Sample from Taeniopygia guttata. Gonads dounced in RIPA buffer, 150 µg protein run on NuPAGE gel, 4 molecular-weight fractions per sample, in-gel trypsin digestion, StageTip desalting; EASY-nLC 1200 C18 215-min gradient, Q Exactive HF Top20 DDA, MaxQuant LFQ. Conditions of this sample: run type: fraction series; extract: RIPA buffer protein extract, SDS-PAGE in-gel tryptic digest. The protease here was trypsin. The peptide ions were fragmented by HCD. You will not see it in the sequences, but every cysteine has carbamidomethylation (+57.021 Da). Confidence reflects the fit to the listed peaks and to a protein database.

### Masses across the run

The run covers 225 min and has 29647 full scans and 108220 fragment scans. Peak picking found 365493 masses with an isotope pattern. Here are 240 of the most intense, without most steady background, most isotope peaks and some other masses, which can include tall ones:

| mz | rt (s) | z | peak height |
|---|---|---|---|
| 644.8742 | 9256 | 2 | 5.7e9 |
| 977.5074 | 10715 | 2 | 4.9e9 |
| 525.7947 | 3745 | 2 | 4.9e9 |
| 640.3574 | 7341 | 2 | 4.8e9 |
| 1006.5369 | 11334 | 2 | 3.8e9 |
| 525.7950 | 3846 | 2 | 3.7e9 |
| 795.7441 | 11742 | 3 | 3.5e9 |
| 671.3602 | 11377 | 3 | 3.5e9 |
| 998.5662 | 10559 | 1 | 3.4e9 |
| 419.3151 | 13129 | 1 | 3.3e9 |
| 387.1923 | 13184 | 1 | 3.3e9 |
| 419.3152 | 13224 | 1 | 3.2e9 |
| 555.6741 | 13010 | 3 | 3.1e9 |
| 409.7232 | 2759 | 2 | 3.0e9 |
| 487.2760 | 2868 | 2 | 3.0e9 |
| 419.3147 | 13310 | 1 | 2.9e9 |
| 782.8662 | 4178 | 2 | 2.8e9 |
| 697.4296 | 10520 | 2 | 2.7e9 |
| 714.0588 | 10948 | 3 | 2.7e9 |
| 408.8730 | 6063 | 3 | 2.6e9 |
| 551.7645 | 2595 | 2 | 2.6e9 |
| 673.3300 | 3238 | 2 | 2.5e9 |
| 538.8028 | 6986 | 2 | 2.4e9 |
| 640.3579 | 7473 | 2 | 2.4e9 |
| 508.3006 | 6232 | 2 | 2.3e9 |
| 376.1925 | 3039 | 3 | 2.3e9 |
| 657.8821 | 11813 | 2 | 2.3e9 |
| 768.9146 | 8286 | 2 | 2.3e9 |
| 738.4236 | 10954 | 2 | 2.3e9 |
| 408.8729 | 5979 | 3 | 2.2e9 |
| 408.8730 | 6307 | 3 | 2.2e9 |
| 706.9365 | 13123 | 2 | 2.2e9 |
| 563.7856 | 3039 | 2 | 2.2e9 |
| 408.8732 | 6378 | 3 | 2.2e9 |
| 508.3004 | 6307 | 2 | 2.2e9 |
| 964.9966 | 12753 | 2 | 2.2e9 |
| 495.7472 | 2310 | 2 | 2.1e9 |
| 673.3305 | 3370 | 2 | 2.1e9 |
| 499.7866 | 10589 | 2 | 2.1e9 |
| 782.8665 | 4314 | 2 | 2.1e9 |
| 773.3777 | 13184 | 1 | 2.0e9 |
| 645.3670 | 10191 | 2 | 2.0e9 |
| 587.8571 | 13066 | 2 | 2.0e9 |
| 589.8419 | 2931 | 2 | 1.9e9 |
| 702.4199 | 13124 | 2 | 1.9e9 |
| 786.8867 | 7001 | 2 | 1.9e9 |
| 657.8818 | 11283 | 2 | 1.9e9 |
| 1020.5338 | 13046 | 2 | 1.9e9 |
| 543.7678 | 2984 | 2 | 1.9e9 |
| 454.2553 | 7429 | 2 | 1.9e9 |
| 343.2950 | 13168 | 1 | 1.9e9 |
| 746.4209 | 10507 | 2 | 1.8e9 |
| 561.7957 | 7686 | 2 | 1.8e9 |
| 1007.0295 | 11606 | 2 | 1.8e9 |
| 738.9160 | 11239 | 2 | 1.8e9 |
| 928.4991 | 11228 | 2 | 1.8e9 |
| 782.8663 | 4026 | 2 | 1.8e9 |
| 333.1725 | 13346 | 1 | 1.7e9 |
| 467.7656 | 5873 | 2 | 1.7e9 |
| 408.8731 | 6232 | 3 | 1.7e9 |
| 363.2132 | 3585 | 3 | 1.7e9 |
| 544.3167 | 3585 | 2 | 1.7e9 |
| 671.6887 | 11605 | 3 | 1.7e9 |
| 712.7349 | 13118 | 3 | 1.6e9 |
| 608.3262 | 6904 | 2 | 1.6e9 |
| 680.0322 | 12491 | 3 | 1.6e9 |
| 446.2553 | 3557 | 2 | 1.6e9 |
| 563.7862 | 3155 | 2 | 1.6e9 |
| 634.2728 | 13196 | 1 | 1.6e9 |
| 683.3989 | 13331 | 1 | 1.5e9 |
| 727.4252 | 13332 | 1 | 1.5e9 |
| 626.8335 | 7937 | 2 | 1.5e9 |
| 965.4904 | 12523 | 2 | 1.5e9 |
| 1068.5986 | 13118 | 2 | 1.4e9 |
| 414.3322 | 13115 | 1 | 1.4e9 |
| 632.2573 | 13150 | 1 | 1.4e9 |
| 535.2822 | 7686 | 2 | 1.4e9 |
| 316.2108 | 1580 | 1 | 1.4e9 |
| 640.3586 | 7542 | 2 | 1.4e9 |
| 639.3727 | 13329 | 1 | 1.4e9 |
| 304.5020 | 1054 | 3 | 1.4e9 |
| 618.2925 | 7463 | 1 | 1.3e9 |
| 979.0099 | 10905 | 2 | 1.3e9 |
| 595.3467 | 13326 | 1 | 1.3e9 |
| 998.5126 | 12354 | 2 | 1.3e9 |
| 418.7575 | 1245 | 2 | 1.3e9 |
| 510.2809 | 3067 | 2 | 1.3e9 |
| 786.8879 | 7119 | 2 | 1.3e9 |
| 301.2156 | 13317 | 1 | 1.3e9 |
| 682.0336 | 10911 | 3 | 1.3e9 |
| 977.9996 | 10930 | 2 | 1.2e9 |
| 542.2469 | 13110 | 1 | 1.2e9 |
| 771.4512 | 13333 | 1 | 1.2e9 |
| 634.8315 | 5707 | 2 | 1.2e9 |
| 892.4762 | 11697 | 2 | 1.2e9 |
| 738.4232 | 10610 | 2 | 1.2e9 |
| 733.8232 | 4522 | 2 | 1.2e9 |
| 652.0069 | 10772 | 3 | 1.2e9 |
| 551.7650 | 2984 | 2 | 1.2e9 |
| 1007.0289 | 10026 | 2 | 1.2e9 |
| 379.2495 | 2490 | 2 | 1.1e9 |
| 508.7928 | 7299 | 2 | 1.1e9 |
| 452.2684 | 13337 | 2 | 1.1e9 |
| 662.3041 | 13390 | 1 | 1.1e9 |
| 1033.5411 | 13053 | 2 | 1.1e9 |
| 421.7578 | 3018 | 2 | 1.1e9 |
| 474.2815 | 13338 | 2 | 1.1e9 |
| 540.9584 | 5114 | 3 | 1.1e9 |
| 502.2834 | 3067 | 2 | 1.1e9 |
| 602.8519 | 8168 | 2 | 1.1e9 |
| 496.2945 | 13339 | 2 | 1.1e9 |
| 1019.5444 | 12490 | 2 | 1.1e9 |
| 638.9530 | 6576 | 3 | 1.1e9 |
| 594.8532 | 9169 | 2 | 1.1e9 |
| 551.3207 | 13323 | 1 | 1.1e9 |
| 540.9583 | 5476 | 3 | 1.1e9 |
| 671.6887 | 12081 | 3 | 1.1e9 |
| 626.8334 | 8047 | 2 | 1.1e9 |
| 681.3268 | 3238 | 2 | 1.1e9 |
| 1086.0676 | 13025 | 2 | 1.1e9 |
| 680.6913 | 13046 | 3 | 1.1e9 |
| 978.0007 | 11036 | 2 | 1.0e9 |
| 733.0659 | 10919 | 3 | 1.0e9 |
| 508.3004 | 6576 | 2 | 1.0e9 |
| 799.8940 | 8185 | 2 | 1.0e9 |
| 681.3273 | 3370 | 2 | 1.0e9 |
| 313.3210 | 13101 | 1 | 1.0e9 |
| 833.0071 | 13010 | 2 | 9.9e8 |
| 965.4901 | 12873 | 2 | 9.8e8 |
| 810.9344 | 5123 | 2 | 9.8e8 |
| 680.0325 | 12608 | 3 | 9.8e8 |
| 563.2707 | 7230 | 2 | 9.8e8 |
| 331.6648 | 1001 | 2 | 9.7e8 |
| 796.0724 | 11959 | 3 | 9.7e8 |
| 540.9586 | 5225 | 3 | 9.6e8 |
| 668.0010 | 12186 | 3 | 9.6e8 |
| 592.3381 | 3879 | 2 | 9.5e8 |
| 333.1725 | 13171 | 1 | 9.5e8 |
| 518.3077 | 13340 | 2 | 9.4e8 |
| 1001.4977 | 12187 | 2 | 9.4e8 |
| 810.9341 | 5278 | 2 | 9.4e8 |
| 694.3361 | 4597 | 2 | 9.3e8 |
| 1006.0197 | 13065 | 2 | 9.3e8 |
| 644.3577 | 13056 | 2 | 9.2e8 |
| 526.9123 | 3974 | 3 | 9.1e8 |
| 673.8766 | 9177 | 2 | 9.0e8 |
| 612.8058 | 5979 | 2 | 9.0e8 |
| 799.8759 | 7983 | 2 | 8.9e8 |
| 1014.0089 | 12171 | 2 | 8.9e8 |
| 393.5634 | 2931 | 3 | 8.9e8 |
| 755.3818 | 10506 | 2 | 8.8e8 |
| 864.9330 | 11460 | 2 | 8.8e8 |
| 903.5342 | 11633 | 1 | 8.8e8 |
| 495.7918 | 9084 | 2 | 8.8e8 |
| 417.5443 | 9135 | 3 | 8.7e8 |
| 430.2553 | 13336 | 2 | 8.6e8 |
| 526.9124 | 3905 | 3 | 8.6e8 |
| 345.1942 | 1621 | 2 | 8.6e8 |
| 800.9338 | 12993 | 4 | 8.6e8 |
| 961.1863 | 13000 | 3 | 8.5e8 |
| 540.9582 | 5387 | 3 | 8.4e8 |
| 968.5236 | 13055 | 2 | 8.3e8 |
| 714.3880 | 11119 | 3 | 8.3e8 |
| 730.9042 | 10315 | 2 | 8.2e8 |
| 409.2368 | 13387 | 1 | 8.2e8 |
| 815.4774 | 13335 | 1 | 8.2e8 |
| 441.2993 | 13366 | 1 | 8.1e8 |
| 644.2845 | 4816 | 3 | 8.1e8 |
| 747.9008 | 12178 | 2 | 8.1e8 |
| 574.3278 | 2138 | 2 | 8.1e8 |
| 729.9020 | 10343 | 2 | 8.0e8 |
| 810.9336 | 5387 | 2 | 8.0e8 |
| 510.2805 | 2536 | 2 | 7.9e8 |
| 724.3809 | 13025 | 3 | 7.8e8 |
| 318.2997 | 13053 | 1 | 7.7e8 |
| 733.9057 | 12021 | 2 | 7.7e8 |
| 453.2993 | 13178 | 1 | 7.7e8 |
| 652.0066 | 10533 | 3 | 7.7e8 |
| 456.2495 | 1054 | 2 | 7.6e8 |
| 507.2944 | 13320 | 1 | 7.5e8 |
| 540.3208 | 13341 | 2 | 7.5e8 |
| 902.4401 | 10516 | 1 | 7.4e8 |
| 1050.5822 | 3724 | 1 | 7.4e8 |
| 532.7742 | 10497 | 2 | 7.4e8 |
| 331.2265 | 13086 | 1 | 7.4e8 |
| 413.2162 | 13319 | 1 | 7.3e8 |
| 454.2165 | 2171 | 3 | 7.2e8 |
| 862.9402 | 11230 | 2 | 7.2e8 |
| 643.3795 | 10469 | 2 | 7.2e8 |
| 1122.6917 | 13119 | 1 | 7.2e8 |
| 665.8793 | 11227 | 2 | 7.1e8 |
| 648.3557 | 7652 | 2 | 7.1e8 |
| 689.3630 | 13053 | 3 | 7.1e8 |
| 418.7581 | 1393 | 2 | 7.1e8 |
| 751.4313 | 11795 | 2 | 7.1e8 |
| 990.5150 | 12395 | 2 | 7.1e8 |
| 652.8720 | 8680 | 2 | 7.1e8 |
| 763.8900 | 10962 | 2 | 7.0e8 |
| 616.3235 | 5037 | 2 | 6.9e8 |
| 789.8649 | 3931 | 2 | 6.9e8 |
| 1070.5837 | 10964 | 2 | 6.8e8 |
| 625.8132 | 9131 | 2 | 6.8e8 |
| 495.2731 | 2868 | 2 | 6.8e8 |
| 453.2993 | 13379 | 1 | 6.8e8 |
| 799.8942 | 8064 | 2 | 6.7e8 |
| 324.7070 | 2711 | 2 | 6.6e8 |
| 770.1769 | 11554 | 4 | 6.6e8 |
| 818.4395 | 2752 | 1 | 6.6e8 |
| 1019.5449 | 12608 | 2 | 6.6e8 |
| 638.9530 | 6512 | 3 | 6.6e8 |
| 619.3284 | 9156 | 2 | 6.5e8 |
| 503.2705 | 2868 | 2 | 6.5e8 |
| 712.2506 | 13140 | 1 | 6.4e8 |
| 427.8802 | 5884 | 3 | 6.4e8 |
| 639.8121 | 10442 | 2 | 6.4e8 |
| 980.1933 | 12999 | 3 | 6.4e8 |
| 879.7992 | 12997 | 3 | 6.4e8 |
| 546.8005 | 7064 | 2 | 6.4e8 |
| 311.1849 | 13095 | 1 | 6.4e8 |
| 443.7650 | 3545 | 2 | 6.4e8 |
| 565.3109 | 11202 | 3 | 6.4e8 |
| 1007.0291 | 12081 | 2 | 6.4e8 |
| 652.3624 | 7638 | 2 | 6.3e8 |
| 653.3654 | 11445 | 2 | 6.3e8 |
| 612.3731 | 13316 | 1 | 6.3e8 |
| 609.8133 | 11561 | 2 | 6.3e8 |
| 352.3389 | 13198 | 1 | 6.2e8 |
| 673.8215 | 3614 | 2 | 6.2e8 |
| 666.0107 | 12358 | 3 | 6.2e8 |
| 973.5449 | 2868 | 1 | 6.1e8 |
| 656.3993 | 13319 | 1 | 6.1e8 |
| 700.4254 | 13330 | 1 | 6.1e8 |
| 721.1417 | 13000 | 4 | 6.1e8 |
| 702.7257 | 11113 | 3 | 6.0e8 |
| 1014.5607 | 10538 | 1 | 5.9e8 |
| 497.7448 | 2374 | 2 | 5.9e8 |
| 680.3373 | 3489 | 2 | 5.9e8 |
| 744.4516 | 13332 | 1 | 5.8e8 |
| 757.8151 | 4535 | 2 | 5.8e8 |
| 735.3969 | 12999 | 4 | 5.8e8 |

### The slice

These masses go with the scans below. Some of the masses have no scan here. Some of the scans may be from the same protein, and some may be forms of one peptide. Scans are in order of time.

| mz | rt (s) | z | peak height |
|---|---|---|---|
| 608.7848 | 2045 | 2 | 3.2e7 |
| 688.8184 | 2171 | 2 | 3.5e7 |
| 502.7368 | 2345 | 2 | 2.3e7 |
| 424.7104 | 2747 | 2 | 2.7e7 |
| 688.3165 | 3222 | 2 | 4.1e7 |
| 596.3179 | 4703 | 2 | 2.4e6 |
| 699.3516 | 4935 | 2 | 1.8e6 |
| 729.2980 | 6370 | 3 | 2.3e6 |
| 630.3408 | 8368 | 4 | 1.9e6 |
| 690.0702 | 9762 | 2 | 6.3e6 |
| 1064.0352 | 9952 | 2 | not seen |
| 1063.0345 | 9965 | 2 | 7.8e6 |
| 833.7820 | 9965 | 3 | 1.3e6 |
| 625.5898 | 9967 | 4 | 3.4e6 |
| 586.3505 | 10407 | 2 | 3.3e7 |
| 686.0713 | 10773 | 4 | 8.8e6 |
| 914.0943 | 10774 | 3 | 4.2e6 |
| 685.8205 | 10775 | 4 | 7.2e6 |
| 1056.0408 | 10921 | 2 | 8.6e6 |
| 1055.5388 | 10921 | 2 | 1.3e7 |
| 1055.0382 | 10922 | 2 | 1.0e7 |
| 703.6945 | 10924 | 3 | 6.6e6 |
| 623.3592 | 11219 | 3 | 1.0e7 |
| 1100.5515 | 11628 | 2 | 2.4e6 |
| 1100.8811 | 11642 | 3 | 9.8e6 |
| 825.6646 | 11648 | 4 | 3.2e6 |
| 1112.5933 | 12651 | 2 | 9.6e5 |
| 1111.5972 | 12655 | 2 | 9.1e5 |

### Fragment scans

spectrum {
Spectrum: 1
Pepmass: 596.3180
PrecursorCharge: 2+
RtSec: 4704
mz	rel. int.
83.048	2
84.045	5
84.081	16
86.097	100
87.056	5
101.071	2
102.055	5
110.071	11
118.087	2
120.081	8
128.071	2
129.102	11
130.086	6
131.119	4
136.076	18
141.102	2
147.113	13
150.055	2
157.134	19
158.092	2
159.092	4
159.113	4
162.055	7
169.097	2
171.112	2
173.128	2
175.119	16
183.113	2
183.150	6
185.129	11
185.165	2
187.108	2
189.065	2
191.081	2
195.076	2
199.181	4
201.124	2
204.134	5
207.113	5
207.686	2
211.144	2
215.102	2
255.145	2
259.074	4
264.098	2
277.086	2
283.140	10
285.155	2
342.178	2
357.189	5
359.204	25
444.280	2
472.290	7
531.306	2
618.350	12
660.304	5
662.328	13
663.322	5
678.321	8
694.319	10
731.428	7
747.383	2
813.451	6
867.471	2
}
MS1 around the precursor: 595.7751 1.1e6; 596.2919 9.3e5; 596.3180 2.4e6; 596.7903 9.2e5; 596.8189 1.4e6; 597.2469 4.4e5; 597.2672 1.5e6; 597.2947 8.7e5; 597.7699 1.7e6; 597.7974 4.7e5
Sequence: ALEM(+15.99)ISSPTVK - 0.99
Protein: Glutathione S-transferase kappa 1 (GSTK1, H0ZSK4)
Labelled peaks: 84.05 -> imm. E-H2O, 84.08 -> imm. K-NH3, 86.10 -> imm. L/I, 102.06 -> imm. E, 129.10 -> y1-H2O+, 130.09 -> y1-NH3+, 147.11 -> y1+, 157.13 -> a2+, 185.13 -> b2+, 444.28 -> y4+, 531.31 -> y5+, 618.35 -> y6+, 731.43 -> y7+

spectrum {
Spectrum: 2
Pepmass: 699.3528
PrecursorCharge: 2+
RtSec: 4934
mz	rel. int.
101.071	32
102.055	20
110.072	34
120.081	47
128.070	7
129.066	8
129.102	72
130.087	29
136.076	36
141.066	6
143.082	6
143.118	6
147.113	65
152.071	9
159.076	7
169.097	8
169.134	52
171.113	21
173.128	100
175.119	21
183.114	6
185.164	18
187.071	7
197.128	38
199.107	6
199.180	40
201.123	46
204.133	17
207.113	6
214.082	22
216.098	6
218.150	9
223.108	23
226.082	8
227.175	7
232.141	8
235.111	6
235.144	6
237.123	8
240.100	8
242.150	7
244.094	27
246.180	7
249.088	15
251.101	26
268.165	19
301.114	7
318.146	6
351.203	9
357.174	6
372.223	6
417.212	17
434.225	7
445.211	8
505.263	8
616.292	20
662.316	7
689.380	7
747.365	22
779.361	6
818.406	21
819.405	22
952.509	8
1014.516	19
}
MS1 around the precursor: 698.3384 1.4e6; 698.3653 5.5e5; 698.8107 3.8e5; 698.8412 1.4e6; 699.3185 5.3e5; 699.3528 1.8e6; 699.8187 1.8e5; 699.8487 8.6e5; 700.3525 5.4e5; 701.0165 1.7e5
Sequence: unassigned

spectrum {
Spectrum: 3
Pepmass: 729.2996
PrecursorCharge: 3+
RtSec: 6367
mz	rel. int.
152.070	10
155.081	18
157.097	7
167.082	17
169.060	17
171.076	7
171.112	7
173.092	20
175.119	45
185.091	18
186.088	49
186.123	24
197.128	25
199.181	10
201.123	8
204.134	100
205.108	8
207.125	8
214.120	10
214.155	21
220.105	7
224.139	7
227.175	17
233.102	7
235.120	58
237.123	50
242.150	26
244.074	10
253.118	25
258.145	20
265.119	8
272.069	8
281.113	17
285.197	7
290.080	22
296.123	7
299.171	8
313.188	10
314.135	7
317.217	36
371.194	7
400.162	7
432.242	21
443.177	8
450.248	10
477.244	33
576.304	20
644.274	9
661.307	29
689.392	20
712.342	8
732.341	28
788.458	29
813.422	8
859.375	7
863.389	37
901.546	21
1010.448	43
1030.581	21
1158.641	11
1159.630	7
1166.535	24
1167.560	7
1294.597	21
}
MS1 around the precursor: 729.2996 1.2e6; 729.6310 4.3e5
Sequence: ECPSEECGAGVFMASHFDR - 0.90
Protein: Ubiquitin-ribosomal protein eS31 fusion protein (RPS27A, H0Z9N6)
Labelled peaks: 175.12 -> y1+, 272.07 -> b2-H2O+, 290.08 -> b2+, 296.12 -> internal PSE-H2O, 314.14 -> internal PSE, 400.16 -> internal HFD, 443.18 -> internal PSEE, 644.27 -> y5-NH3+, 661.31 -> y5+, 732.34 -> y6+, 863.39 -> y7+, 1010.45 -> y8+, 1166.54 -> y10+, 1294.60 -> y12+
Looks chimeric with: GQIQEIVLVGGSTR (2+), giving 186.09 -> b2+, 299.17 -> b3+, 477.24 -> y5+, 689.39 -> y7+, 788.46 -> y8+, 901.55 -> y9+, 1030.58 -> y10+, 1158.64 -> y11+

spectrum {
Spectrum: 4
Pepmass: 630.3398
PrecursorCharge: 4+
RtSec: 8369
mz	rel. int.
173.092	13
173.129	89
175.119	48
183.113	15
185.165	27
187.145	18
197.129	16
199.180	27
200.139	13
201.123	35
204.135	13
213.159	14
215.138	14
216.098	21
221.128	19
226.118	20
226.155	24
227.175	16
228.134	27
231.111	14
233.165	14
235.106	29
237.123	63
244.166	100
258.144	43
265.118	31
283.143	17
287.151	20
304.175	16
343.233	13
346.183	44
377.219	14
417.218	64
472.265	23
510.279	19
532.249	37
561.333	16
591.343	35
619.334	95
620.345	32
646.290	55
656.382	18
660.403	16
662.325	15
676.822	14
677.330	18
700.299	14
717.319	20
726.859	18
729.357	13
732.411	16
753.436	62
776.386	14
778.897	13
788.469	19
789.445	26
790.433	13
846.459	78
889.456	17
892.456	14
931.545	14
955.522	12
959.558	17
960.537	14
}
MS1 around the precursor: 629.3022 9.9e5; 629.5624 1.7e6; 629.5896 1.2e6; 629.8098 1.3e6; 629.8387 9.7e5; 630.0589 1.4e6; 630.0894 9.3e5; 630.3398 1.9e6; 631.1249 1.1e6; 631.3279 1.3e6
Sequence: FRPAFLGGIM(+15.99)QQTGNKPPAMLPK as its M+3 isotope - 0.90
Protein: Glutathione S-transferase kappa 1 (GSTK1, H0ZSK4)
Labelled peaks: 226.16 -> y2-H2O+, 228.13 -> internal LGG, 244.17 -> y2+, 287.15 -> b2-NH3+, 304.18 -> b2+, 377.22 -> y7++, 472.27 -> b4+, 591.34 -> a5+, 619.33 -> b5+, 656.38 -> y6+, 732.41 -> b6+, 753.44 -> y7+, 778.90 -> y14++, 789.45 -> b7+, 846.46 -> b8+, 892.46 -> y17++, 931.55 -> a9+, 959.56 -> b9+

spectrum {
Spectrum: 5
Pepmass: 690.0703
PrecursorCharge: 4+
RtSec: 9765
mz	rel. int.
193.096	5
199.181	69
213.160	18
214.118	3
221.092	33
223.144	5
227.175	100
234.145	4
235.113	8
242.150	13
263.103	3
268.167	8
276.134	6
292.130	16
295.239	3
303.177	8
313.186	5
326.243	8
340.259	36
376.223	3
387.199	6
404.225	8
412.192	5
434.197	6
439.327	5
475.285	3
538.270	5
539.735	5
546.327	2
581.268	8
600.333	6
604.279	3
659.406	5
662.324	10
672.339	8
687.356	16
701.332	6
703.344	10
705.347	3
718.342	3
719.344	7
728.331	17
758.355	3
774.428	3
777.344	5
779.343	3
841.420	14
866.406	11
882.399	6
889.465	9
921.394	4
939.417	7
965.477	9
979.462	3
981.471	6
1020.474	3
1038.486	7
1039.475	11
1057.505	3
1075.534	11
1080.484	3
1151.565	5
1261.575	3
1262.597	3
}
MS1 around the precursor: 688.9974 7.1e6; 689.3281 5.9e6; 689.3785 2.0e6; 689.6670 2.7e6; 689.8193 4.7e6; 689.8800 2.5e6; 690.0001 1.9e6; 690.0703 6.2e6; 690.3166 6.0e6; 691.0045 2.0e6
Sequence: YGAFGM(+15.99)PAVVAHYDGEPHLFFGSDR as its M+1 isotope - 0.65 / YGAFGMPAVVAH(+15.99)YDGEPHLFFGSDR as its M+1 isotope - 0.25
Protein: Glutathione S-transferase kappa 1 (GSTK1, H0ZSK4)
Labelled peaks (top candidate): 193.10 -> a2+, 221.09 -> b2+, 292.13 -> b3+, 434.20 -> y4+, 538.27 -> y9++, 581.27 -> y5+, 705.35 -> y19+++, 728.33 -> y6+, 841.42 -> y7+, 1057.51 -> y19++, 1075.53 -> y9+

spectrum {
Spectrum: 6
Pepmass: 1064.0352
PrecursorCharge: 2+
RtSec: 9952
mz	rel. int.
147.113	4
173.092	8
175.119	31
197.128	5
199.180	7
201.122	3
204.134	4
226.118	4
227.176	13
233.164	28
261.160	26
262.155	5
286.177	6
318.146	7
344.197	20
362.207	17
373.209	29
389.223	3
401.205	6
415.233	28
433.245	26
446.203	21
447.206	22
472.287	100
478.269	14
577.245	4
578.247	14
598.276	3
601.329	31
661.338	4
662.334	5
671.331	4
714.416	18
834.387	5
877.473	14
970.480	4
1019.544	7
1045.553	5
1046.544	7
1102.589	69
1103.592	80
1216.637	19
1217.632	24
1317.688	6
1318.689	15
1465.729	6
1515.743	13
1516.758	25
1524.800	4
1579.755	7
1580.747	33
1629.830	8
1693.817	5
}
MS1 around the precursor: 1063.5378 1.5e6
Sequence: FITAIDM(+15.99)TNPQYLEPLSR as its M+2 isotope - 0.95
Protein: Glutathione S-transferase kappa 1 (GSTK1, H0ZSK4)
Labelled peaks: 173.09 -> internal TA, 175.12 -> y1+, 201.12 -> internal LS, 226.12 -> internal PQ, 233.16 -> a2+, 261.16 -> b2+, 262.16 -> y2+, 286.18 -> internal ITA, 344.20 -> b3-H2O+, 362.21 -> b3+, 401.21 -> internal TAID, 415.23 -> b4-H2O+, 433.25 -> b4+, 472.29 -> y4+, 601.33 -> y5+, 714.42 -> y6+, 877.47 -> y7+, 1102.59 -> y9+, 1103.59 -> y9+ M+1, 1216.64 -> y10+, 1217.63 -> y10+ M+1, 1317.69 -> y11+, 1318.69 -> y11+ M+1, 1515.74 -> y13-CH4SO+, 1516.76 -> y13-CH4SO+ M+1, 1579.76 -> y13+, 1580.75 -> y13+ M+1

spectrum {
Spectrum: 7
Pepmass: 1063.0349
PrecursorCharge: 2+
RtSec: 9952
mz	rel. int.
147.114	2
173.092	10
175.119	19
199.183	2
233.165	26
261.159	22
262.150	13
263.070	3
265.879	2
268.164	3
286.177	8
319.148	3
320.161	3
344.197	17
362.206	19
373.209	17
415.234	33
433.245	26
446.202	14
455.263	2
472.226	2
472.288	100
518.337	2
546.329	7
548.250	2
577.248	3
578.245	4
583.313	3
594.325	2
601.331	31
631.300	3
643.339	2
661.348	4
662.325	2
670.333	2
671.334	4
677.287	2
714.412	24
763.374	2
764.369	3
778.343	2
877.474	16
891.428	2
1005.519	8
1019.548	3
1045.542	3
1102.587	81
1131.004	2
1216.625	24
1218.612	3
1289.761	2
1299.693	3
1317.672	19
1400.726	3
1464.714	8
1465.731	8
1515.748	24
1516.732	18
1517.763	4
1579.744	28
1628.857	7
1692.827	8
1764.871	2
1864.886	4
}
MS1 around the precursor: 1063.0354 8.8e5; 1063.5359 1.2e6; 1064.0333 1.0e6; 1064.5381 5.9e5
Sequence: FITAIDM(+15.99)TNPQYLEPLSR - 0.99
Protein: Glutathione S-transferase kappa 1 (GSTK1, H0ZSK4)
Labelled peaks: 173.09 -> internal TA, 175.12 -> y1+, 233.17 -> a2+, 261.16 -> b2+, 262.15 -> y2+, 263.07 -> internal DM(+15.99), 268.16 -> internal ITA-H2O, 286.18 -> internal ITA, 344.20 -> b3-H2O+, 362.21 -> b3+, 415.23 -> b4-H2O+, 433.25 -> b4+, 455.26 -> y4-NH3+, 472.29 -> y4+, 546.33 -> b5+, 583.31 -> y5-H2O+, 601.33 -> y5+, 643.34 -> b6-H2O+, 661.35 -> b6+, 714.41 -> y6+, 877.47 -> y7+, 891.43 -> b8-H2O+, 1005.52 -> y8+, 1102.59 -> y9+, 1216.63 -> y10+, 1317.67 -> y11+, 1464.71 -> y12+, 1515.75 -> y13-CH4SO+, 1579.74 -> y13+, 1692.83 -> y14+, 1864.89 -> y16+

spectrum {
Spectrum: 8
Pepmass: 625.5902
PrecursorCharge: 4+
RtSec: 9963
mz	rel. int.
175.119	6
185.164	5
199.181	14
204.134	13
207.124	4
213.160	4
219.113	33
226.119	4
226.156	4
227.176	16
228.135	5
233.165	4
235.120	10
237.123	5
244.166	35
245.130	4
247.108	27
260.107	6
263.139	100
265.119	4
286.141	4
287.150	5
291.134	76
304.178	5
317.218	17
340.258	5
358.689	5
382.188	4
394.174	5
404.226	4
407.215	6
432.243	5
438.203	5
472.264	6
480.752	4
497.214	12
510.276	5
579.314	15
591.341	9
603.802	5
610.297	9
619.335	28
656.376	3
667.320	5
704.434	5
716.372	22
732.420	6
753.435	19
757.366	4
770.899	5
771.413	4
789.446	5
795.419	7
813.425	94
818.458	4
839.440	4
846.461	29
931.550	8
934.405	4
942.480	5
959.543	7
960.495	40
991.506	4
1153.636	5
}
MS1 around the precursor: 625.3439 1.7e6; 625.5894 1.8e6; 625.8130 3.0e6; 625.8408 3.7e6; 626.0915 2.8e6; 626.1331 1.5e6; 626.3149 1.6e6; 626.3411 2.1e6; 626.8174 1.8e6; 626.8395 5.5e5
Sequence: FRPAFLGGIMQQTGNKPPAMLPK - 0.99
Protein: Glutathione S-transferase kappa 1 (GSTK1, H0ZSK4)
Labelled peaks: 226.16 -> y2-H2O+, 244.17 -> y2+, 287.15 -> b2-NH3+, 304.18 -> b2+, 472.26 -> b4+, 591.34 -> a5+, 619.34 -> b5+, 656.38 -> y6+, 732.42 -> b6+, 753.44 -> y7+, 770.90 -> y14++, 789.45 -> b7+, 846.46 -> b8+, 931.55 -> a9+, 959.54 -> b9+, 1153.64 -> y11+

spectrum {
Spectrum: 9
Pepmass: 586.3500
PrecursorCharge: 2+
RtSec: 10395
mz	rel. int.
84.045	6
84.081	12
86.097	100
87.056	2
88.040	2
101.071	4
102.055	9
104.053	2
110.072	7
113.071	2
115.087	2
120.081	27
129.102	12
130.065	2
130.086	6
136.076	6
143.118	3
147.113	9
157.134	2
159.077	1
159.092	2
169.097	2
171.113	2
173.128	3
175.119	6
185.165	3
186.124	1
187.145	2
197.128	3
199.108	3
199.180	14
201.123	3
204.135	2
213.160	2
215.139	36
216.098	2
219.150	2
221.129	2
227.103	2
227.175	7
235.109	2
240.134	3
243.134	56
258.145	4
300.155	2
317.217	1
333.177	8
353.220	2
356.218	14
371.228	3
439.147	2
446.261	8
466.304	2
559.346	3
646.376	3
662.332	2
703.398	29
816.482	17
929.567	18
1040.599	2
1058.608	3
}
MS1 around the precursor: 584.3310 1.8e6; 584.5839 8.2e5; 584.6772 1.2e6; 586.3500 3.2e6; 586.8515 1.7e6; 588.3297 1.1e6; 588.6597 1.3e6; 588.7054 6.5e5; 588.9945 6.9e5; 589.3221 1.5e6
Sequence: LELLGSIIGEK - 0.99
Protein: Glutathione S-transferase kappa 1 (GSTK1, H0ZSK4)
Labelled peaks: 84.05 -> imm. E-H2O, 84.08 -> imm. K-NH3, 86.10 -> imm. L/I, 102.06 -> imm. E, 129.10 -> y1-H2O+, 130.09 -> y1-NH3+, 143.12 -> internal LG-CO, 147.11 -> y1+, 171.11 -> internal LG, 173.13 -> internal SI-CO, 199.18 -> internal LL-CO, 201.12 -> internal SI, 215.14 -> a2+, 227.18 -> internal LL, 243.13 -> b2+, 258.15 -> y2-H2O+, 300.16 -> internal IGE, 333.18 -> y3+, 356.22 -> b3+, 371.23 -> internal LLGS, 446.26 -> y4+, 559.35 -> y5+, 646.38 -> y6+, 703.40 -> y7+, 816.48 -> y8+, 929.57 -> y9+, 1040.60 -> y10-H2O+, 1058.61 -> y10+

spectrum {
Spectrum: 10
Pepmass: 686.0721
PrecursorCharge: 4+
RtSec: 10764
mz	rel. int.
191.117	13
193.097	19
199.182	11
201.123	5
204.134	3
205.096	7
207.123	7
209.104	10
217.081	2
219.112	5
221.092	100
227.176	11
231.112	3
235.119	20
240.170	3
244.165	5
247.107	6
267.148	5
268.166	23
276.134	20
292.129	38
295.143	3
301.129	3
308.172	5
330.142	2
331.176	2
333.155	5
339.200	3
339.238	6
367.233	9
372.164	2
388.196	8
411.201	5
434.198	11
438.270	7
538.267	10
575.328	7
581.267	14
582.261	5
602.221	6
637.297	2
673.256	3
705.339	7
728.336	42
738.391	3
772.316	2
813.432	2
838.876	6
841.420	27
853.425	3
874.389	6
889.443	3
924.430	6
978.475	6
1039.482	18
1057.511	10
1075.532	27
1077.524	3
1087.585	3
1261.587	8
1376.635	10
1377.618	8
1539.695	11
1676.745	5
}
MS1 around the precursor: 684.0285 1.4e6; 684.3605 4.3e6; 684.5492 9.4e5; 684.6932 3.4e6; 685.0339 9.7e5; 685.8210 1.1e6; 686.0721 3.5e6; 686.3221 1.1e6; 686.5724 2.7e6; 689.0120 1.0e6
Sequence: YGAFGMPAVVAHYDGEPHLFFGSDR as its M+1 isotope - 0.99
Protein: Glutathione S-transferase kappa 1 (GSTK1, H0ZSK4)
Labelled peaks: 191.12 -> internal AF-CO, 193.10 -> a2+, 205.10 -> internal FG, 207.12 -> internal PH-CO, 209.10 -> internal AH, 219.11 -> internal AF, 221.09 -> b2+, 235.12 -> internal PH, 267.15 -> internal FF-CO, 268.17 -> internal PAV, 276.13 -> internal GAF, 292.13 -> b3+, 295.14 -> internal FF, 301.13 -> internal HY, 308.17 -> internal VAH, 333.16 -> internal GAFG, 367.23 -> internal PAVV, 372.16 -> internal AHY, 434.20 -> y4+, 438.27 -> internal PAVVA, 538.27 -> y9++, 575.33 -> internal PAVVAH, 581.27 -> y5+, 705.34 -> y19+++, 728.34 -> y6+, 838.88 -> y14++, 841.42 -> y7+, 874.39 -> y15++, 978.48 -> y8+, 1057.51 -> y19++, 1075.53 -> y9+, 1261.59 -> y11+, 1376.64 -> y12+, 1539.70 -> y13+, 1676.75 -> y14+

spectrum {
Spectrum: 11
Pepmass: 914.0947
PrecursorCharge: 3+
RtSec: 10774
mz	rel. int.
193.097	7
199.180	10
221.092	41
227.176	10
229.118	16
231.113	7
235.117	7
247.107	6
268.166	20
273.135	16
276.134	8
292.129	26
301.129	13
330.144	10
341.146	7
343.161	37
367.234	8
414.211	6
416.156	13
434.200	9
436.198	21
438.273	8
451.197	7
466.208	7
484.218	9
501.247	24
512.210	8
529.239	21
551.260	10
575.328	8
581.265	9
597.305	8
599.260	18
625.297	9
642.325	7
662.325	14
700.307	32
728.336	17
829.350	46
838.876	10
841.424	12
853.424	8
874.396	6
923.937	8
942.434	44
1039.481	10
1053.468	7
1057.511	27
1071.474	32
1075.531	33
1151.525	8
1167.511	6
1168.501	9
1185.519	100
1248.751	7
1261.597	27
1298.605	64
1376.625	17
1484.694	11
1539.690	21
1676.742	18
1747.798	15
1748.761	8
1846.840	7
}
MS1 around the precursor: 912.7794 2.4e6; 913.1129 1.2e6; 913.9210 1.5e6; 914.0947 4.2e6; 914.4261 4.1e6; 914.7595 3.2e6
Sequence: YGAFGMPAVVAHYDGEPHLFFGSDR - 0.99
Protein: Glutathione S-transferase kappa 1 (GSTK1, H0ZSK4)
Labelled peaks: 193.10 -> a2+, 221.09 -> b2+, 268.17 -> internal PAV, 276.13 -> internal GAF, 292.13 -> b3+, 367.23 -> internal PAVV, 416.16 -> internal HYD, 434.20 -> y4+, 438.27 -> internal PAVVA, 575.33 -> internal PAVVAH, 581.27 -> y5+, 728.34 -> y6+, 838.88 -> y14++, 841.42 -> y7+, 874.40 -> y15++, 923.94 -> y16++, 1057.51 -> y19++, 1075.53 -> y9+, 1261.60 -> y11+, 1376.63 -> y12+, 1539.69 -> y13+, 1676.74 -> y14+, 1747.80 -> y15+, 1846.84 -> y16+

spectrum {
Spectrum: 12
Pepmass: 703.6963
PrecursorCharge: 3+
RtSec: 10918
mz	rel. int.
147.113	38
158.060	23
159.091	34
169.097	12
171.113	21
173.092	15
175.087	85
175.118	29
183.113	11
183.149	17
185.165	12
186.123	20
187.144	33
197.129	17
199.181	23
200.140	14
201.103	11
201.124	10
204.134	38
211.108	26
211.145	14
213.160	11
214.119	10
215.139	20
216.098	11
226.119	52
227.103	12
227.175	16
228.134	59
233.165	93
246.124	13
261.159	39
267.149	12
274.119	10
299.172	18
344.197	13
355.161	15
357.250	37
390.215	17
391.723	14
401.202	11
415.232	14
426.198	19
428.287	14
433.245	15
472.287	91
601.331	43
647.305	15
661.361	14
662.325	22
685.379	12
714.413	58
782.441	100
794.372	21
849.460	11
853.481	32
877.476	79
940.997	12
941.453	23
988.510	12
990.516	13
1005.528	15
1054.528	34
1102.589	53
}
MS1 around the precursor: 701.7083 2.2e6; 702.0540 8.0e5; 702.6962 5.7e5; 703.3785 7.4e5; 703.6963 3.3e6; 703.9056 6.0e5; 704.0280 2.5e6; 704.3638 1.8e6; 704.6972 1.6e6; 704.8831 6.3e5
Against scan 7, the neutral mass is about 15.99 Da lighter. Recurring here: that scan's b6+, y1+, y4+, y5+, y6+, y7+, y8+ and y9+.
Sequence: FITAIDMTNPQYLEPLSR - 0.99
Protein: Glutathione S-transferase kappa 1 (GSTK1, H0ZSK4)
Labelled peaks: 175.12 -> y1+, 228.13 -> y4-NH3++, 233.17 -> a2+, 261.16 -> b2+, 344.20 -> b3-H2O+, 401.20 -> internal TAID, 415.23 -> b4-H2O+, 433.25 -> b4+, 472.29 -> y4+, 601.33 -> y5+, 661.36 -> b6+, 714.41 -> y6+, 877.48 -> y7+, 988.51 -> y8-NH3+, 1005.53 -> y8+, 1102.59 -> y9+

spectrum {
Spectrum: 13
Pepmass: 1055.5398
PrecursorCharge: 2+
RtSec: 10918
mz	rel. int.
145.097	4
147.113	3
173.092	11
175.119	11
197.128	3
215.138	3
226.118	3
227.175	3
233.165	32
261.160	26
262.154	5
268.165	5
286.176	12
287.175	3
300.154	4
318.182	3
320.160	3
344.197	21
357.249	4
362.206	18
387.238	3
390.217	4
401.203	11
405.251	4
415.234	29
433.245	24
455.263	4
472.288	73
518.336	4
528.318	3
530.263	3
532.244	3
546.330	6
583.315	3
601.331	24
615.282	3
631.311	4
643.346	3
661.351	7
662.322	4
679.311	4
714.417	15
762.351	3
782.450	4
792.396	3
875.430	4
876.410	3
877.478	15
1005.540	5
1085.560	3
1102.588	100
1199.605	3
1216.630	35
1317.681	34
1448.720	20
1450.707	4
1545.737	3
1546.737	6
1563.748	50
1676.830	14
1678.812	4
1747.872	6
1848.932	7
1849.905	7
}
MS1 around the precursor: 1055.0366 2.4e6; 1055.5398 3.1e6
Sequence: FITAIDMTNPQYLEPLSR as its M+1 isotope - 0.99
Protein: Glutathione S-transferase kappa 1 (GSTK1, H0ZSK4)
Labelled peaks: 145.10 -> internal TA-CO, 173.09 -> internal TA, 175.12 -> y1+, 197.13 -> internal IT-H2O, 215.14 -> internal IT, 226.12 -> internal PQ, 233.17 -> a2+, 261.16 -> b2+, 262.15 -> y2+, 268.17 -> internal ITA-H2O, 286.18 -> internal ITA, 300.15 -> internal AID, 344.20 -> b3-H2O+, 362.21 -> b3+, 401.20 -> internal TAID, 405.25 -> a4+, 415.23 -> b4-H2O+, 433.25 -> b4+, 455.26 -> y4-NH3+, 472.29 -> y4+, 518.34 -> a5+, 528.32 -> b5-H2O+, 546.33 -> b5+, 583.32 -> y5-H2O+, 601.33 -> y5+, 631.31 -> internal PQYLE, 643.35 -> b6-H2O+, 661.35 -> b6+, 714.42 -> y6+, 792.40 -> b7+, 875.43 -> b8-H2O+, 877.48 -> y7+, 1005.54 -> y8+, 1085.56 -> y9-NH3+, 1102.59 -> y9+, 1199.61 -> y10-NH3+, 1216.63 -> y10+, 1317.68 -> y11+, 1448.72 -> y12+, 1545.74 -> y13-H2O+, 1546.74 -> y13-H2O+ M+1, 1563.75 -> y13+, 1676.83 -> y14+, 1747.87 -> y15+, 1848.93 -> y16+

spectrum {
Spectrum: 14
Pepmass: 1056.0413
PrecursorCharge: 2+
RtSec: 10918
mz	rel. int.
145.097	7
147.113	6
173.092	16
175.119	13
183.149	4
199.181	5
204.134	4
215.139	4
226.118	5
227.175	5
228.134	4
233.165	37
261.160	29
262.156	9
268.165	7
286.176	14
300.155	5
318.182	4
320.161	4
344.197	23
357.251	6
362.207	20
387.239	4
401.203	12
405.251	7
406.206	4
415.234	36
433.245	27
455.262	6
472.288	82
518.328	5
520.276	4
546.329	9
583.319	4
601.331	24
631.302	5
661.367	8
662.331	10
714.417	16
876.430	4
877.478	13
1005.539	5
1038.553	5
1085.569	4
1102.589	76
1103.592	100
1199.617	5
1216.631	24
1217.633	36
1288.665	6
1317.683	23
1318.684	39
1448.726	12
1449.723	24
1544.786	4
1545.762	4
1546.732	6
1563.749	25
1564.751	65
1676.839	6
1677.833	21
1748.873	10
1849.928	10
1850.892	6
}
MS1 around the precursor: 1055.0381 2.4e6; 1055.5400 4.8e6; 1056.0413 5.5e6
Sequence: FITAIDMTNPQYLEPLSR as its M+2 isotope - 0.98
Protein: Glutathione S-transferase kappa 1 (GSTK1, H0ZSK4)
Labelled peaks: 145.10 -> internal TA-CO, 173.09 -> internal TA, 175.12 -> y1+, 215.14 -> internal IT, 226.12 -> internal PQ, 233.17 -> a2+, 261.16 -> b2+, 268.17 -> internal ITA-H2O, 286.18 -> internal ITA, 300.16 -> internal AID, 344.20 -> b3-H2O+, 362.21 -> b3+, 401.20 -> internal TAID, 405.25 -> a4+, 415.23 -> b4-H2O+, 433.25 -> b4+, 455.26 -> y4-NH3+, 472.29 -> y4+, 546.33 -> b5+, 583.32 -> y5-H2O+, 601.33 -> y5+, 714.42 -> y6+, 877.48 -> y7+, 1005.54 -> y8+, 1085.57 -> y9-NH3+, 1102.59 -> y9+, 1103.59 -> y9+ M+1, 1199.62 -> y10-NH3+, 1216.63 -> y10+, 1217.63 -> y10+ M+1, 1317.68 -> y11+, 1318.68 -> y11+ M+1, 1448.73 -> y12+, 1449.72 -> y12+ M+1, 1546.73 -> y13-NH3+, 1563.75 -> y13+, 1564.75 -> y13+ M+1, 1676.84 -> y14+, 1677.83 -> y14+ M+1

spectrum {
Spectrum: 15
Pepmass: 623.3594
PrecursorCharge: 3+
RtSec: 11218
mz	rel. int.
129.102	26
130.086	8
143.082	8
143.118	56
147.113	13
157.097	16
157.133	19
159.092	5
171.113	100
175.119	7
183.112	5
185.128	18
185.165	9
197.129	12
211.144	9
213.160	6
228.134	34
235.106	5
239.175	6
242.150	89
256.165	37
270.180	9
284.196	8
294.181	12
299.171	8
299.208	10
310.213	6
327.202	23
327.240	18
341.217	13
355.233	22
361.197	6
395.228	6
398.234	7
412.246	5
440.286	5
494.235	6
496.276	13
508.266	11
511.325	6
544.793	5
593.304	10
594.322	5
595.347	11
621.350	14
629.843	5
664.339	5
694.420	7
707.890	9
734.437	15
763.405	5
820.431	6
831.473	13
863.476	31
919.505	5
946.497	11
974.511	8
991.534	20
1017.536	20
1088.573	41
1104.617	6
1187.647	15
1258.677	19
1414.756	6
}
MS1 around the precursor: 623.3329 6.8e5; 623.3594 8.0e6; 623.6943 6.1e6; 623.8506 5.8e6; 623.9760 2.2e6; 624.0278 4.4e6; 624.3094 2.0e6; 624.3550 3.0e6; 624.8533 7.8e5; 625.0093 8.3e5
Sequence: VAALVGVAVAADHVVTTFK - 0.99
Protein: Palmitoyl-protein thioesterase ABHD10, mitochondrial (ABHD10, H0ZTQ1)
Labelled peaks: 129.10 -> y1-H2O+, 130.09 -> y1-NH3+, 143.08 -> internal AA, 143.12 -> a2+, 147.11 -> y1+, 157.10 -> internal VG, 157.13 -> internal AL-CO, 171.11 -> b2+, 185.13 -> internal AL, 185.17 -> internal LV-CO, 213.16 -> internal LV, 228.13 -> internal GVA, 242.15 -> b3+, 256.17 -> internal AAL, 270.18 -> internal LVG, 284.20 -> internal ALV, 294.18 -> y2+, 327.20 -> internal VGVA, 327.24 -> a4+, 341.22 -> internal ALVG, 355.23 -> b4+, 395.23 -> y3+, 496.28 -> y4+, 511.33 -> b6+, 544.79 -> y10++, 594.32 -> y11++, 595.35 -> y5+, 629.84 -> y12++, 707.89 -> y14++, 831.47 -> y7+, 946.50 -> y8+, 1017.54 -> y9+, 1088.57 -> y10+, 1187.65 -> y11+, 1258.68 -> y12+, 1414.76 -> y14+

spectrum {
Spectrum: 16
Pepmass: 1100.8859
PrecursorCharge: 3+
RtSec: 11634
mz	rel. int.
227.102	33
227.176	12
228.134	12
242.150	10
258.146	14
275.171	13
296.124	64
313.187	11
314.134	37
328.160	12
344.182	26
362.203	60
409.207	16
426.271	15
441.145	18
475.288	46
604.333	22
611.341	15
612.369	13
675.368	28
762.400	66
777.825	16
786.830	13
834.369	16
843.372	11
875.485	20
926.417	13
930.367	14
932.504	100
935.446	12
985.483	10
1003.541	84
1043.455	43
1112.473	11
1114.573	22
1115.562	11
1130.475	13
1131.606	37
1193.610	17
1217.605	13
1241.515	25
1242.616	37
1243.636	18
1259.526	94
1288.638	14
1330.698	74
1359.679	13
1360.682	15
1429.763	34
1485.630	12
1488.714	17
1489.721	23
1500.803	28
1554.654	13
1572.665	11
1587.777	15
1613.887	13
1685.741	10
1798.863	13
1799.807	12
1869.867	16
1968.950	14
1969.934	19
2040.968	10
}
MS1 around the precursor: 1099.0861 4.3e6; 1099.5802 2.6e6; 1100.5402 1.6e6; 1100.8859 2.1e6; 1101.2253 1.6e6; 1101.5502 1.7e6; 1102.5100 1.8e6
Sequence: FWSQHEDISQ(+0.98)PESILAVAQQAGLSAELSQK as its M+2 isotope - 0.90
Protein: Glutathione S-transferase kappa 1 (GSTK1, H0ZSK4)
Labelled peaks: 227.10 -> internal Q(+0.98)P, 227.18 -> internal IL, 242.15 -> internal AVA, 258.15 -> y2-NH3+, 275.17 -> y2+, 296.12 -> internal SQ(+0.98)P-H2O, 314.13 -> internal SQ(+0.98)P, 328.16 -> internal AQQ, 362.20 -> y3+, 475.29 -> y4+, 604.33 -> y5+, 611.34 -> internal PESILA, 675.37 -> y6+, 762.40 -> y7+, 777.83 -> b13-H2O++, 786.83 -> b13++, 834.37 -> b14-H2O++, 843.37 -> b14++, 875.49 -> y8+, 926.42 -> b16-H2O++, 930.37 -> b7+, 932.50 -> y9+, 935.45 -> b16++, 1003.54 -> y10+, 1043.46 -> b8+, 1112.47 -> b9-H2O+, 1114.57 -> y11-NH3+, 1130.48 -> b9+, 1131.61 -> y11+, 1241.52 -> b10-H2O+, 1242.62 -> y12-NH3+, 1259.53 -> b10+, 1330.70 -> y13+, 1429.76 -> y14+, 1485.63 -> b12+, 1500.80 -> y15+, 1554.65 -> b13-H2O+, 1572.67 -> b13+, 1613.89 -> y16+, 1685.74 -> b14+, 1869.87 -> b16+, 1968.95 -> b17+

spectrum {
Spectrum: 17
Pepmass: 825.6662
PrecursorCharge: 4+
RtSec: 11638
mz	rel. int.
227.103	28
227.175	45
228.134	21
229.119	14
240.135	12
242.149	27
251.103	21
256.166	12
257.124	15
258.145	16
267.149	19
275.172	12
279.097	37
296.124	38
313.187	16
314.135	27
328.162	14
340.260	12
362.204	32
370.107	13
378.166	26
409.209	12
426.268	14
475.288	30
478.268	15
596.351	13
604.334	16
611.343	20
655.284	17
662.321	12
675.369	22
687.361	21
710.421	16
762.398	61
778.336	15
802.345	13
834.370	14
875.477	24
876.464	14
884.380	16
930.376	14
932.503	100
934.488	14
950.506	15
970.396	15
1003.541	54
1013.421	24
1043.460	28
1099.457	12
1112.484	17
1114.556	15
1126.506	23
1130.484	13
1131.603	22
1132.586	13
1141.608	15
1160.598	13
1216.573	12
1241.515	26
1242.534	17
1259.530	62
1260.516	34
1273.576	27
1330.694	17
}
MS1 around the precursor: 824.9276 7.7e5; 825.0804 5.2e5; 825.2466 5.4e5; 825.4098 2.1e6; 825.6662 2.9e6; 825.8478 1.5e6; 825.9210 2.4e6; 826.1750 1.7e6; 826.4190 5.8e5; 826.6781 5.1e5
Sequence: FWSQHEDISQ(+0.98)PESILAVAQQAGLSAELSQK as its M+1 isotope - 0.45 / FWSQHEDISQPESILAVAQQAGLSAELSQK as its M+2 isotope - 0.40
Protein: Glutathione S-transferase kappa 1 (GSTK1, H0ZSK4)
Labelled peaks (top candidate): 227.10 -> internal Q(+0.98)P, 227.18 -> internal IL, 229.12 -> internal DI, 242.15 -> internal AVA, 257.12 -> internal QQ, 258.15 -> y2-NH3+, 275.17 -> y2+, 296.12 -> internal SQ(+0.98)P-H2O, 314.14 -> internal SQ(+0.98)P, 328.16 -> internal AQQ, 362.20 -> y3+, 475.29 -> y4+, 604.33 -> y5+, 611.34 -> internal PESILA, 675.37 -> y6+, 762.40 -> y7+, 834.37 -> b14-H2O++, 875.48 -> y8+, 930.38 -> b7+, 932.50 -> y9+, 1003.54 -> y10+, 1043.46 -> b8+, 1112.48 -> b9-H2O+, 1130.48 -> b9+, 1131.60 -> y11+, 1241.52 -> b10-H2O+, 1259.53 -> b10+, 1330.69 -> y13+

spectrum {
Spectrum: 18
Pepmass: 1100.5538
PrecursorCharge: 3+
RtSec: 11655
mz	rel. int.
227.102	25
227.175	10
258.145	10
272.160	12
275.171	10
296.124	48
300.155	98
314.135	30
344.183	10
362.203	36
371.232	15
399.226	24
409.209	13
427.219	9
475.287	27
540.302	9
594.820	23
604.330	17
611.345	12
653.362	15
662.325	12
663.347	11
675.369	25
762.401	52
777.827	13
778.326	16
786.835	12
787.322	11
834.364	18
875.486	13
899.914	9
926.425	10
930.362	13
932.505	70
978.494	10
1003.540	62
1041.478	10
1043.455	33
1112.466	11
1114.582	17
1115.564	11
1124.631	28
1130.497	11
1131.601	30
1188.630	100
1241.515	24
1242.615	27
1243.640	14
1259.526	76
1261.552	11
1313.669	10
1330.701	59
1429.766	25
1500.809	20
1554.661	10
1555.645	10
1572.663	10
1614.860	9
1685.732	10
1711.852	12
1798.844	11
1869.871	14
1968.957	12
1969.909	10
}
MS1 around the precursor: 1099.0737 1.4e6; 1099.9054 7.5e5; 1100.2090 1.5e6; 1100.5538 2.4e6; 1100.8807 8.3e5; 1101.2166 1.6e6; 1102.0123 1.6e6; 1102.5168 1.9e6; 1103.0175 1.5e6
Sequence: FWSQHEDISQ(+0.98)PESILAVAQQAGLSAELSQK as its M+1 isotope - 0.90
Protein: Glutathione S-transferase kappa 1 (GSTK1, H0ZSK4)
Labelled peaks: 227.10 -> internal Q(+0.98)P, 227.18 -> internal IL, 258.15 -> y2-NH3+, 272.16 -> internal LSA, 275.17 -> y2+, 296.12 -> internal SQ(+0.98)P-H2O, 314.14 -> internal SQ(+0.98)P, 362.20 -> y3+, 427.22 -> internal ISQ(+0.98)P, 475.29 -> y4+, 540.30 -> internal PESIL, 604.33 -> y5+, 675.37 -> y6+, 762.40 -> y7+, 777.83 -> b13-H2O++, 778.33 -> b13-NH3++, 786.84 -> b13++, 834.36 -> b14-H2O++, 875.49 -> y8+, 899.91 -> b15++, 926.43 -> b16-H2O++, 932.51 -> y9+, 1003.54 -> y10+, 1043.46 -> b8+, 1112.47 -> b9-H2O+, 1114.58 -> y11-NH3+, 1130.50 -> b9+, 1131.60 -> y11+, 1241.52 -> b10-H2O+, 1259.53 -> b10+, 1313.67 -> y13-NH3+, 1330.70 -> y13+, 1429.77 -> y14+, 1500.81 -> y15+, 1554.66 -> b13-H2O+, 1555.65 -> b13-NH3+, 1572.66 -> b13+, 1685.73 -> b14+, 1798.84 -> b15+, 1869.87 -> b16+, 1968.96 -> b17+

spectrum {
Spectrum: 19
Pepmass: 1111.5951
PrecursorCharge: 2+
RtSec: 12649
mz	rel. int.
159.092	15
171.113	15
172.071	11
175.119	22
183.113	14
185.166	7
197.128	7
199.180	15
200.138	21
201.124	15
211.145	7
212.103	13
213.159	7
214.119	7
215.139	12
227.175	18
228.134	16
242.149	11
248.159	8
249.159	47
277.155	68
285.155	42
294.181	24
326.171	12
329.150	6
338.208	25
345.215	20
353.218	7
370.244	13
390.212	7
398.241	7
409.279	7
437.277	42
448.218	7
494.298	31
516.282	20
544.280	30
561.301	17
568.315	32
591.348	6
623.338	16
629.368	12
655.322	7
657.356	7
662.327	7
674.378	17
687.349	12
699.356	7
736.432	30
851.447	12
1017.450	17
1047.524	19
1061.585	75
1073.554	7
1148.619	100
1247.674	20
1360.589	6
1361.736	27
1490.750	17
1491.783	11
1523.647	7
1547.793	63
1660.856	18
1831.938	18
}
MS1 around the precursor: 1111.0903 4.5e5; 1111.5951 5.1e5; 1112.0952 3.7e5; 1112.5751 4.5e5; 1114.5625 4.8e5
Sequence: LYIGNLGENVSPLDLESLFK as its M+1 isotope - 0.99
Protein: Insulin like growth factor 2 mRNA binding protein 3 (IGF2BP3, H0YX46)
Labelled peaks: 171.11 -> internal IG, 172.07 -> internal GN, 183.11 -> internal SL-H2O, 200.14 -> internal NL-CO, 201.12 -> internal SL, 211.15 -> internal PL, 214.12 -> internal NV, 228.13 -> internal NL, 249.16 -> a2+, 277.16 -> b2+, 285.16 -> internal IGN, 294.18 -> y2+, 326.17 -> internal PLD, 398.24 -> internal IGNL, 448.22 -> internal YIGN, 494.30 -> y4+, 544.28 -> b5-NH3+, 561.30 -> b5+, 623.34 -> y5+, 657.36 -> b6-NH3+, 674.38 -> b6+, 736.43 -> y6+, 851.45 -> y7+, 1061.59 -> y9+, 1073.55 -> b10+, 1148.62 -> y10+, 1247.67 -> y11+, 1361.74 -> y12+, 1490.75 -> y13+, 1547.79 -> y14+, 1660.86 -> y15+, 1831.94 -> y17+

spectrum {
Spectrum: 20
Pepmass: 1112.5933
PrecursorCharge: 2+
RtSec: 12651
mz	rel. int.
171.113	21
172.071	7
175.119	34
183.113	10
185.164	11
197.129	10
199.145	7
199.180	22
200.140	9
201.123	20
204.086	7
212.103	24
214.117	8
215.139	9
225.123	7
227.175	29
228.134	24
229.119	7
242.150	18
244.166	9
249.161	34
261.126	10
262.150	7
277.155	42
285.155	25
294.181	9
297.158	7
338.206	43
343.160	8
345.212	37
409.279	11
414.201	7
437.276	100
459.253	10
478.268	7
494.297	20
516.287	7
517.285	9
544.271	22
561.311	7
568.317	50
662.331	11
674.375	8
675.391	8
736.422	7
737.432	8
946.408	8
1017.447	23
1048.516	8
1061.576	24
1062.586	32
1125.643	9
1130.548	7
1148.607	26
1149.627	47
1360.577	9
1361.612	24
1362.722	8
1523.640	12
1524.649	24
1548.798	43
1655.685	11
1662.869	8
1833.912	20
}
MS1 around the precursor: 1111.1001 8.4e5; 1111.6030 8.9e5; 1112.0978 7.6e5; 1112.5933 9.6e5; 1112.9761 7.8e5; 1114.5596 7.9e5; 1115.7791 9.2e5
Sequence: LYIGNLGEN(+0.98)VSPLDLESLFK as its M+2 isotope - 0.90
Protein: Insulin like growth factor 2 mRNA binding protein 3 (IGF2BP3, H0YX46)
Labelled peaks: 249.16 -> a2+, 277.16 -> b2+, 285.16 -> internal IGN, 294.18 -> y2+, 414.20 -> internal NLGE, 494.30 -> y4+, 544.27 -> b5-NH3+, 561.31 -> b5+, 674.38 -> b6+, 736.42 -> y6+, 737.43 -> y6+ M+1, 1061.58 -> y9+, 1062.59 -> y9+ M+1, 1148.61 -> y10+, 1362.72 -> y12+, 1548.80 -> y14+

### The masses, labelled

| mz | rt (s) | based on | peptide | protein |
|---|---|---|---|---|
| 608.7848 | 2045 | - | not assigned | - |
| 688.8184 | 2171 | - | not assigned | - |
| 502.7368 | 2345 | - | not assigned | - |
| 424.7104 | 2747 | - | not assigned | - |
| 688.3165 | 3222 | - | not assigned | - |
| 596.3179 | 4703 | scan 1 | ALEM(+15.99)ISSPTVK | GSTK1 |
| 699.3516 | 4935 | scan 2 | not assigned | - |
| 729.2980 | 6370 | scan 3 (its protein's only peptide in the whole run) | ECPSEECGAGVFMASHFDR | RPS27A (rests on one peptide) |
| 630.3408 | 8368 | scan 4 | FRPAFLGGIM(+15.99)QQTGNKPPAMLPK as its M+3 isotope | GSTK1 |
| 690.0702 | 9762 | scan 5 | YGAFGM(+15.99)PAVVAHYDGEPHLFFGSDR as its M+1 isotope (site uncertain) | GSTK1 |
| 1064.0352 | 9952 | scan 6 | FITAIDM(+15.99)TNPQYLEPLSR as its M+2 isotope | GSTK1 |
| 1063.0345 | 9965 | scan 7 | FITAIDM(+15.99)TNPQYLEPLSR | GSTK1 |
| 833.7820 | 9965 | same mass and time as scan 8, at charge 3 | FRPAFLGGIMQQTGNKPPAMLPK | GSTK1 |
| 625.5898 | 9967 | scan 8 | FRPAFLGGIMQQTGNKPPAMLPK | GSTK1 |
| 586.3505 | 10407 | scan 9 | LELLGSIIGEK | GSTK1 |
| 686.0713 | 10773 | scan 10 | YGAFGMPAVVAHYDGEPHLFFGSDR as its M+1 isotope | GSTK1 |
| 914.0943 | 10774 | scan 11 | YGAFGMPAVVAHYDGEPHLFFGSDR | GSTK1 |
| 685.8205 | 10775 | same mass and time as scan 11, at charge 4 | YGAFGMPAVVAHYDGEPHLFFGSDR | GSTK1 |
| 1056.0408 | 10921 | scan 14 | FITAIDMTNPQYLEPLSR as its M+2 isotope | GSTK1 |
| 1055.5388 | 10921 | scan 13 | FITAIDMTNPQYLEPLSR as its M+1 isotope | GSTK1 |
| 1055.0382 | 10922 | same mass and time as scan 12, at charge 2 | FITAIDMTNPQYLEPLSR | GSTK1 |
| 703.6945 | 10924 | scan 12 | FITAIDMTNPQYLEPLSR | GSTK1 |
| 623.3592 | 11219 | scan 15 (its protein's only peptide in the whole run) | VAALVGVAVAADHVVTTFK | ABHD10 (rests on one peptide) |
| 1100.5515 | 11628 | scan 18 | FWSQHEDISQ(+0.98)PESILAVAQQAGLSAELSQK as its M+1 isotope | GSTK1 |
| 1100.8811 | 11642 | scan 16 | FWSQHEDISQ(+0.98)PESILAVAQQAGLSAELSQK as its M+2 isotope | GSTK1 |
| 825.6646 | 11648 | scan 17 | FWSQHEDISQ(+0.98)PESILAVAQQAGLSAELSQK as its M+1 isotope (uncertain) | GSTK1 |
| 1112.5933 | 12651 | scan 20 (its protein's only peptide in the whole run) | LYIGNLGEN(+0.98)VSPLDLESLFK as its M+2 isotope | IGF2BP3 (rests on one peptide) |
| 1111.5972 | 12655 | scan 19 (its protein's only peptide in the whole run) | LYIGNLGENVSPLDLESLFK as its M+1 isotope | IGF2BP3 (rests on one peptide) |

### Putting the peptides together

- Scans 1, 4, 5, 6, 7, 8, 9, 10, 11, 12, 13, 14, 16, 17 and 18: 6 peptides of Glutathione S-transferase kappa 1 (GSTK1, H0ZSK4). These scans cover residues 161-183, 224-241, 247-287 and 300-335 of its 345 residues.